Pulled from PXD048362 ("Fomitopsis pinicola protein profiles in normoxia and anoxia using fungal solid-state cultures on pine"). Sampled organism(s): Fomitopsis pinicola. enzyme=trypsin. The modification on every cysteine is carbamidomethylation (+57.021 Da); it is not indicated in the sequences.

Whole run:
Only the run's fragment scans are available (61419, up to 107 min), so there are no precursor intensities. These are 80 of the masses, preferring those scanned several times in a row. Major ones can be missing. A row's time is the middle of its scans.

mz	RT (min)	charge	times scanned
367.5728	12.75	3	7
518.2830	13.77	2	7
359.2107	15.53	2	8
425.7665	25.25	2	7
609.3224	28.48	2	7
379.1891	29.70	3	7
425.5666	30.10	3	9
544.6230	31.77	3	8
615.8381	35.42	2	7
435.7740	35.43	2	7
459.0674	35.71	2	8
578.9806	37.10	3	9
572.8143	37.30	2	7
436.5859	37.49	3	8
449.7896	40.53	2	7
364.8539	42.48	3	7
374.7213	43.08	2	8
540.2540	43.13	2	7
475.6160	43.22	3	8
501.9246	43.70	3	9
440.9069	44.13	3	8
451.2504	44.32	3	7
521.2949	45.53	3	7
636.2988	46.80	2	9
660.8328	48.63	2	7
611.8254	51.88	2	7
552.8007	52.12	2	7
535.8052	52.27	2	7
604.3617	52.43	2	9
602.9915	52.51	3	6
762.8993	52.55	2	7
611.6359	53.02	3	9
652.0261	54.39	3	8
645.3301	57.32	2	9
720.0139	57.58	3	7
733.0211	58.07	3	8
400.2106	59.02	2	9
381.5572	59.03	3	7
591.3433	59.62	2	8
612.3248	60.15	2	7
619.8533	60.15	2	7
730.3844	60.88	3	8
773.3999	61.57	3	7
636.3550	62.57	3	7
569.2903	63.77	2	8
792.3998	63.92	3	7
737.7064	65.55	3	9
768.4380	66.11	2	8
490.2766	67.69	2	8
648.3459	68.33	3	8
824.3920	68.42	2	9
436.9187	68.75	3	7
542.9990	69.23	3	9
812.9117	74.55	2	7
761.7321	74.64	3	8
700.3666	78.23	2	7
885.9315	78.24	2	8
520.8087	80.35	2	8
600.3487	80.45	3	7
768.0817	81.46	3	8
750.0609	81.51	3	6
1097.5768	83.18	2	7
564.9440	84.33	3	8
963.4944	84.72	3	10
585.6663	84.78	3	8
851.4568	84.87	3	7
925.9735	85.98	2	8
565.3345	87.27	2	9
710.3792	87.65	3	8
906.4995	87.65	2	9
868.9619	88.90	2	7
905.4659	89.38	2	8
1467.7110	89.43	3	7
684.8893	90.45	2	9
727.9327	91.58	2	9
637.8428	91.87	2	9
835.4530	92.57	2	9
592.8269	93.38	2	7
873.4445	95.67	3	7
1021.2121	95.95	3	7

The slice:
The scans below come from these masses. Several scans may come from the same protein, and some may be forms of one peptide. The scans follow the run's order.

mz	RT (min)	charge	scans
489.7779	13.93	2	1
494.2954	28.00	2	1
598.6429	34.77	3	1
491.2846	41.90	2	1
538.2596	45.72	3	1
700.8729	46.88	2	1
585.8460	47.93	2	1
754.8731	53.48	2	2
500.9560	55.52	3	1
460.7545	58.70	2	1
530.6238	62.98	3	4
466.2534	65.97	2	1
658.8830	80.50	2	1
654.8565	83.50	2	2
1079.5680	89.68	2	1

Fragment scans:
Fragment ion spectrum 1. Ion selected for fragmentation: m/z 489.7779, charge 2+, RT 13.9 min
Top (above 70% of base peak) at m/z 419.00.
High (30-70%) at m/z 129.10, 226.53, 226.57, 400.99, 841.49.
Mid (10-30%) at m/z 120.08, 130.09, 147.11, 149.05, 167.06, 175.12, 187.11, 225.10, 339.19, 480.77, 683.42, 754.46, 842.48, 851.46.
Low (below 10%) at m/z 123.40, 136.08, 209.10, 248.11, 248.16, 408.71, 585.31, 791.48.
Top hit: HSAPVNVVR
How sure: confident, 99%
Interpreted peaks:
| m/z | ion |
|---|---|
| 175.12 | y1 |
| 683.42 | y6 |
| 754.46 | y7 |
| 841.49 | y8 |
| 225.10 | b2 |
| 480.77 | parent-H2O++ |

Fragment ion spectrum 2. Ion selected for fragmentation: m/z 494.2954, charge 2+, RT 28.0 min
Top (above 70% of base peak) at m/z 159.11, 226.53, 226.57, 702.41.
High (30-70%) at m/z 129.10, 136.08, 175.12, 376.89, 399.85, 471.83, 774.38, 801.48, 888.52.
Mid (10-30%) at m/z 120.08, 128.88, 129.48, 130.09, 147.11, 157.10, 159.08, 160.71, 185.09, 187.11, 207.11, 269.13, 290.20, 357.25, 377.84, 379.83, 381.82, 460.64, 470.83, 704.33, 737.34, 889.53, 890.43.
Top hit: VSVGSQVAIK
How sure: probable, 90%
Interpreted peaks:
| m/z | ion |
|---|---|
| 147.11 | y1 |
| 702.41 | y7 |
| 801.48 | y8 |
| 888.52 | y9 |
| 187.11 | b2 |
| 129.10 | y1-H2O |
| 130.09 | y1-NH3 |
| 159.11 | a2 |

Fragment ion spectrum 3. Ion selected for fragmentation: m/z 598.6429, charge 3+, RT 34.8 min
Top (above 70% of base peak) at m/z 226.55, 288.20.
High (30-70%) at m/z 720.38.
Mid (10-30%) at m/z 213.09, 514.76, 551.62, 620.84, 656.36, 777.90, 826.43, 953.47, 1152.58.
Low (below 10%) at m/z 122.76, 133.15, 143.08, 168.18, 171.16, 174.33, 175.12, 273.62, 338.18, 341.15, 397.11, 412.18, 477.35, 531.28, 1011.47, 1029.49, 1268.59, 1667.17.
Top hit: AAPDQALVPERDQDIR
How sure: confident, 99%
Interpreted peaks:
| m/z | ion |
|---|---|
| 175.12 | y1 |
| 288.20 | y2 |
| 531.28 | y4 |
| 514.76 | y8++ |
| 620.84 | y10++ |
| 656.36 | y11++ |
| 720.38 | y12++ |
| 777.90 | y13++ |
| 826.43 | y14++ |
| 143.08 | b2 |
| 1011.47 | y8-NH3 |
| 213.09 | PD internal |
| 341.15 | PDQ internal |
| 412.18 | APDQ internal |

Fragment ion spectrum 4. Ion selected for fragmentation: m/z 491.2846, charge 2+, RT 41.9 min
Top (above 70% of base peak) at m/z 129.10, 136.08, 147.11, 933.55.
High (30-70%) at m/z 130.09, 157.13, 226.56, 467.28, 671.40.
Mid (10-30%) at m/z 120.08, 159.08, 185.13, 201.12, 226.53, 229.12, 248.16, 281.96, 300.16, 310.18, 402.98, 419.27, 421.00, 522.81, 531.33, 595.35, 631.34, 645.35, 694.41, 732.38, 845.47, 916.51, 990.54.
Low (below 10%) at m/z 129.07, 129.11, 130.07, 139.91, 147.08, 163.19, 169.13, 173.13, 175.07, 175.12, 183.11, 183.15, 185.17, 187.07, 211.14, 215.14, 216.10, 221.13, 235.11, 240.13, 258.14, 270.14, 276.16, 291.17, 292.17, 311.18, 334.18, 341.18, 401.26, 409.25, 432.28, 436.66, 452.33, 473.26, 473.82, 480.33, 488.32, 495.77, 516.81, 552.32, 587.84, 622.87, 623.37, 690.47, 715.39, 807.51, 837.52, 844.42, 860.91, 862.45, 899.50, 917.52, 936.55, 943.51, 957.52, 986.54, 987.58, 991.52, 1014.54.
Top hit: SSIVYAITK
How sure: confident, 99%
Interpreted peaks:
| m/z | ion |
|---|---|
| 147.11 | y1 |
| 248.16 | y2 |
| 432.28 | y4 |
| 595.35 | y5 |
| 694.41 | y6 |
| 807.51 | y7 |
| 175.07 | b2 |
| 129.10 | y1-H2O |
| 130.09 | y1-NH3 |
| 270.14 | b3-H2O |
| 147.08 | a2 |
| 334.18 | VYA internal |
| 136.08 | imm Y |
Probably co-isolated: LDLNTALTPDKGSK, charge 3, m/z 491.60; its peaks: b2 229.12, y3 291.17, y6 631.34, y8 845.47, y9 916.51

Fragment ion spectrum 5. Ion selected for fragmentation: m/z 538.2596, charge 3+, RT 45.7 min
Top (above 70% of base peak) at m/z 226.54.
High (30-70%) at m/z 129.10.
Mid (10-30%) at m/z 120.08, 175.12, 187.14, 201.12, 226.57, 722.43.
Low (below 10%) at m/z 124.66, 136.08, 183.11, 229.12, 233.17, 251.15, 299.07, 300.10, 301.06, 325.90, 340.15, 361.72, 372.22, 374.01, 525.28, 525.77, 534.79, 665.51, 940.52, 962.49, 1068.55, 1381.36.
Top hit: unknown

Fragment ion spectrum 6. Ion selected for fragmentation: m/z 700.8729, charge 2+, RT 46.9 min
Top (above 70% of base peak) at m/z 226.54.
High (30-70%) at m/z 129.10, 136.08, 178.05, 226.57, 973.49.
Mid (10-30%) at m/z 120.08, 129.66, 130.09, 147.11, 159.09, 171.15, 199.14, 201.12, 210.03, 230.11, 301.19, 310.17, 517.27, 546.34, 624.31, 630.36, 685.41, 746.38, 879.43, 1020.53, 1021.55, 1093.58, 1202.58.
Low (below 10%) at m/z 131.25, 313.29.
Top hit: VVTQDLDLPSSAR
How sure: probable, 90%
Interpreted peaks:
| m/z | ion |
|---|---|
| 517.27 | y5 |
| 630.36 | y6 |
| 973.49 | y9 |
| 1202.58 | y11 |
| 199.14 | b2 |
| 171.15 | a2 |

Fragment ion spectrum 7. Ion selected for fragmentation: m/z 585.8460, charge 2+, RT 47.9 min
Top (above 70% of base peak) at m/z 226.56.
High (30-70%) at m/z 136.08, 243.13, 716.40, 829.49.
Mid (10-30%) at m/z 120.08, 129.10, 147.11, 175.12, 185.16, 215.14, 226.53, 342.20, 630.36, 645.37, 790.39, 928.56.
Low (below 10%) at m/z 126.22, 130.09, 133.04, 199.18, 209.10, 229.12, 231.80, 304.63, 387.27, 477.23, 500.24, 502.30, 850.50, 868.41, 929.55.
Top hit: LEVIAGNVVTR
How sure: confident, 99%
Interpreted peaks:
| m/z | ion |
|---|---|
| 175.12 | y1 |
| 645.37 | y6 |
| 716.40 | y7 |
| 829.49 | y8 |
| 928.56 | y9 |
| 243.13 | b2 |
| 342.20 | b3 |
| 215.14 | a2 |
| 229.12 | EV internal |
Probably co-isolated: VKENFSYVCQDIVR, charge 3, m/z 586.29; its peaks: y3 387.27, y4 502.30, y5 630.36, y6 790.39

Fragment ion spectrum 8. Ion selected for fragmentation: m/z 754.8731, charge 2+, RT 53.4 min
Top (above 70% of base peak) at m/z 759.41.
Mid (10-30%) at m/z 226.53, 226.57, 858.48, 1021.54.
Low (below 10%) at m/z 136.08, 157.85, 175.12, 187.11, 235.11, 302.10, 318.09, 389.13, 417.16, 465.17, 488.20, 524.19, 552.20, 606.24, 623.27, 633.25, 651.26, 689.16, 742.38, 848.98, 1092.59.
Top hit: VSDDAYVPGGPIYR
How sure: probable, 90%
Interpreted peaks:
| m/z | ion |
|---|---|
| 175.12 | y1 |
| 759.41 | y7 |
| 858.48 | y8 |
| 1021.54 | y9 |
| 1092.59 | y10 |
| 187.11 | b2 |
| 417.16 | b4 |
| 488.20 | b5 |
| 651.26 | b6 |
| 742.38 | y7-NH3 |
| 633.25 | b6-H2O |
| 623.27 | a6 |
| 235.11 | AY internal |
| 302.10 | DDA internal |
| 318.09 | SDD internal |
| 389.13 | SDDA internal |
| 465.17 | DDAY internal |
| 136.08 | imm Y |

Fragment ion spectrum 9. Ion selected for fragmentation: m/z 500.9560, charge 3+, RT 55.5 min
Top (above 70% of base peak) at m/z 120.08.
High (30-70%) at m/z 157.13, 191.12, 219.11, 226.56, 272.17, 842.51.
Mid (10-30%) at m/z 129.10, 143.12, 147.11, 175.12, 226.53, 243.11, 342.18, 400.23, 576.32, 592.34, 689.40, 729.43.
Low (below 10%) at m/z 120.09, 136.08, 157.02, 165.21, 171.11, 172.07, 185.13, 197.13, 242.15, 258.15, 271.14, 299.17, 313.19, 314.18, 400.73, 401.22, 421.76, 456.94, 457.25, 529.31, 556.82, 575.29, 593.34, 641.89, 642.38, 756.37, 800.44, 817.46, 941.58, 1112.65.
Top hit: FAVAGNVLSLKEPR
How sure: confident, 99%
Interpreted peaks:
| m/z | ion |
|---|---|
| 175.12 | y1 |
| 272.17 | y2 |
| 529.31 | y4 |
| 729.43 | y6 |
| 842.51 | y7 |
| 421.76 | y7++ |
| 941.58 | y8 |
| 1112.65 | y10 |
| 556.82 | y10++ |
| 592.34 | y11++ |
| 219.11 | b2 |
| 313.19 | y5-NH3++ |
| 191.12 | a2 |
| 143.12 | AV-CO internal |
| 171.11 | AV internal |
| 172.07 | GN internal |
| 242.15 | AVA internal |
| 243.11 | AGN internal |
| 258.15 | KE internal |
| 271.14 | GNV internal |
| 299.17 | AVAG internal |
| 342.18 | VAGN internal |
| 120.08 | imm F |

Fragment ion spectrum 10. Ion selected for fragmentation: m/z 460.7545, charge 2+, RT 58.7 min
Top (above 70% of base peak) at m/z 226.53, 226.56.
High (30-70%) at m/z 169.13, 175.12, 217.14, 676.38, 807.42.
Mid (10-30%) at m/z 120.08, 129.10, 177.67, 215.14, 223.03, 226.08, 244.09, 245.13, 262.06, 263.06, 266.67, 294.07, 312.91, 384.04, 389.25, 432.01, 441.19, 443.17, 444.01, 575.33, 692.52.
Top hit: IMTWTLR
How sure: confident, 99%
Interpreted peaks:
| m/z | ion |
|---|---|
| 175.12 | y1 |
| 389.25 | y3 |
| 575.33 | y4 |
| 676.38 | y5 |
| 807.42 | y6 |
| 245.13 | b2 |
| 217.14 | a2 |

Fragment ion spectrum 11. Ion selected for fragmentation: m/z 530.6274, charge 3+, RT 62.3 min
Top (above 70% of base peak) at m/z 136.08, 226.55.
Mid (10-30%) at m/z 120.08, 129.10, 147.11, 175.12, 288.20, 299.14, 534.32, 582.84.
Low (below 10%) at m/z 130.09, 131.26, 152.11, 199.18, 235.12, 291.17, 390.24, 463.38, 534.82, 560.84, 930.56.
Top hit: YYVPHNLSLIVSGK
How sure: probable, 90%
Interpreted peaks:
| m/z | ion |
|---|---|
| 147.11 | y1 |
| 291.17 | y3 |
| 390.24 | y4 |
| 930.56 | y9 |
| 534.32 | y10++ |
| 582.84 | y11++ |
| 129.10 | y1-H2O |
| 130.09 | y1-NH3 |
| 299.14 | a2 |
| 235.12 | PH internal |
| 136.08 | imm Y |

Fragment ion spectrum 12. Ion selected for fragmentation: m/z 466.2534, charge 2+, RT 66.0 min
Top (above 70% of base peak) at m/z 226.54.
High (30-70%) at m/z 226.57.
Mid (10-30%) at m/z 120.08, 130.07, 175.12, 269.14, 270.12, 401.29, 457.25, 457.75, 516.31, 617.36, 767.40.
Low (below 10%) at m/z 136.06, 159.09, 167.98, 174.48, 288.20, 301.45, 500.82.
Top hit: QWTDLLR
How sure: confident, 99%
Interpreted peaks:
| m/z | ion |
|---|---|
| 175.12 | y1 |
| 288.20 | y2 |
| 401.29 | y3 |
| 516.31 | y4 |
| 617.36 | y5 |
| 457.25 | parent-H2O++ |
| 159.09 | imm W |
| 457.75 | parent-H2O++ iso1 |

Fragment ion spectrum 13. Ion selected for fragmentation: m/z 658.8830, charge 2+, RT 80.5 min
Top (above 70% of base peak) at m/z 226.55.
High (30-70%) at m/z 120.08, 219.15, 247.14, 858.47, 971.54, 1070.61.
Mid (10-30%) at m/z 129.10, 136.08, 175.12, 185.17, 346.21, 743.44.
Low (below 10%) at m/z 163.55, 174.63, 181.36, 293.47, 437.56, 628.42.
Top hit: FVVLDDAVLVAR
How sure: confident, 99%
Interpreted peaks:
| m/z | ion |
|---|---|
| 175.12 | y1 |
| 628.42 | y6 |
| 743.44 | y7 |
| 858.47 | y8 |
| 971.54 | y9 |
| 1070.61 | y10 |
| 247.14 | b2 |
| 346.21 | b3 |
| 219.15 | a2 |
| 120.08 | imm F |

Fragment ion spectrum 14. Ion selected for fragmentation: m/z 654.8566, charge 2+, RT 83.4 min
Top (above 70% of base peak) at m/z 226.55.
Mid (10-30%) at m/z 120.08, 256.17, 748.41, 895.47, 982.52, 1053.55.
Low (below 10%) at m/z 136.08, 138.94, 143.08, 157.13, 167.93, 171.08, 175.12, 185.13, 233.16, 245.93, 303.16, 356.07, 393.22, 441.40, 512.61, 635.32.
Top hit: AALASFLNQAFR
How sure: confident, 99%
Interpreted peaks:
| m/z | ion |
|---|---|
| 175.12 | y1 |
| 393.22 | y3 |
| 635.32 | y5 |
| 748.41 | y6 |
| 895.47 | y7 |
| 982.52 | y8 |
| 1053.55 | y9 |
| 143.08 | b2 |
| 256.17 | b3 |
| 157.13 | AL-CO internal |
| 185.13 | AL internal |
| 120.08 | imm F |

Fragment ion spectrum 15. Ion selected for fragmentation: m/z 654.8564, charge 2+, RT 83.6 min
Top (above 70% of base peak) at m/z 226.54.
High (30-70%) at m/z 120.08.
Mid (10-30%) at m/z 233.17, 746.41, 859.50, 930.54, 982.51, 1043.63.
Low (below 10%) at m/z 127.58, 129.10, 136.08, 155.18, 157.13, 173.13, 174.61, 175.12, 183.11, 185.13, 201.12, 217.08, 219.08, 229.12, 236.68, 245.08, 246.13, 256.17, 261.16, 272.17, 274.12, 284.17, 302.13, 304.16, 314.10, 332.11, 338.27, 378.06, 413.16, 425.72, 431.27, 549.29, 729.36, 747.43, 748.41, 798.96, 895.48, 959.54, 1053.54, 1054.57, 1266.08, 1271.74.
The same precursor as scan 14 and at about the same time. Recurring here: scan 14's b3, y1, y6, y7, y8 and y9.
Top hit: AALASFLNQAFR
How sure: probable, 90%
Interpreted peaks:
| m/z | ion |
|---|---|
| 175.12 | y1 |
| 748.41 | y6 |
| 895.48 | y7 |
| 982.51 | y8 |
| 1053.54 | y9 |
| 256.17 | b3 |
| 120.08 | imm F |

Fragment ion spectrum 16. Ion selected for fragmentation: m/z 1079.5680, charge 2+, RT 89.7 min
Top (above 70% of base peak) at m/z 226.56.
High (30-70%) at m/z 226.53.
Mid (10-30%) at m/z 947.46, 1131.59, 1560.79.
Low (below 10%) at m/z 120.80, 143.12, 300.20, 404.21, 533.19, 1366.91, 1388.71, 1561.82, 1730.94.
Top hit: SVIQGLGDGSIALEETALDAAK
How sure: probable, 90%
Interpreted peaks:
| m/z | ion |
|---|---|
| 404.21 | y4 |
| 947.46 | y9 |
| 1131.59 | y11 |
| 1388.71 | y14 |
| 1560.79 | y16 |
| 300.20 | b3 |

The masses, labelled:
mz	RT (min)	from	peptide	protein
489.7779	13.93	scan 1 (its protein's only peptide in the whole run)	HSAPVNVVR	CAF1B/HIR1 beta-propeller domain-containing protein (S8EE47) (rests on one peptide)
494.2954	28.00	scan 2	VSVGSQVAIK	Cryptic loci regulator 2 N-terminal domain-containing protein (S8FR59)
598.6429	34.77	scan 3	AAPDQALVPERDQDIR	Cryptic loci regulator 2 N-terminal domain-containing protein (S8FR59)
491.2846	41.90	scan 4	SSIVYAITK	Mitochondrial presequence protease (S8EFR6)
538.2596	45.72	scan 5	not assigned	-
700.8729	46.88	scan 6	VVTQDLDLPSSAR	Cryptic loci regulator 2 N-terminal domain-containing protein (S8FR59)
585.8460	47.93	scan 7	LEVIAGNVVTR	Inosine-5'-monophosphate dehydrogenase (S8FE49)
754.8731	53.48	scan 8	VSDDAYVPGGPIYR	Succinate dehydrogenase [ubiquinone] cytochrome b small subunit (S8FHQ6)
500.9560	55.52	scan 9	FAVAGNVLSLKEPR	Mitochondrial presequence protease (S8EFR6)
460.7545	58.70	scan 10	IMTWTLR	Succinate dehydrogenase [ubiquinone] cytochrome b small subunit (S8FHQ6)
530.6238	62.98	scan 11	YYVPHNLSLIVSGK	Mitochondrial presequence protease (S8EFR6)
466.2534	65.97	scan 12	QWTDLLR	Mitochondrial presequence protease (S8EFR6)
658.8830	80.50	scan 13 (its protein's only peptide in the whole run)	FVVLDDAVLVAR	Exocyst complex component EXO84 (S8DXP4) (rests on one peptide)
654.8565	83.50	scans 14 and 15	AALASFLNQAFR	Mitochondrial presequence protease (S8EFR6)
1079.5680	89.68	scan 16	SVIQGLGDGSIALEETALDAAK	Mitochondrial presequence protease (S8EFR6)

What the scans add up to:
- Scans 2, 3 and 6: 3 peptides of Cryptic loci regulator 2 N-terminal domain-containing protein (FOMPIDRAFT_1049508, S8FR59, Fomitopsis schrenkii). These scans cover residues 63-72, 154-166 and 206-221 of its 871 residues.
- Scans 4, 9, 11, 12, 14, 15 and 16: 6 peptides of Mitochondrial presequence protease (FOMPIDRAFT_1028257, S8EFR6, Fomitopsis schrenkii). These scans cover residues 221-234, 461-467, 779-792, 917-947 and 955-966 of its 1062 residues.
- Scans 8 and 10: 2 peptides of Succinate dehydrogenase [ubiquinone] cytochrome b small subunit (FOMPIDRAFT_1037709, S8FHQ6, Fomitopsis schrenkii). These scans cover residues 34-47 and 131-137 of its 167 residues.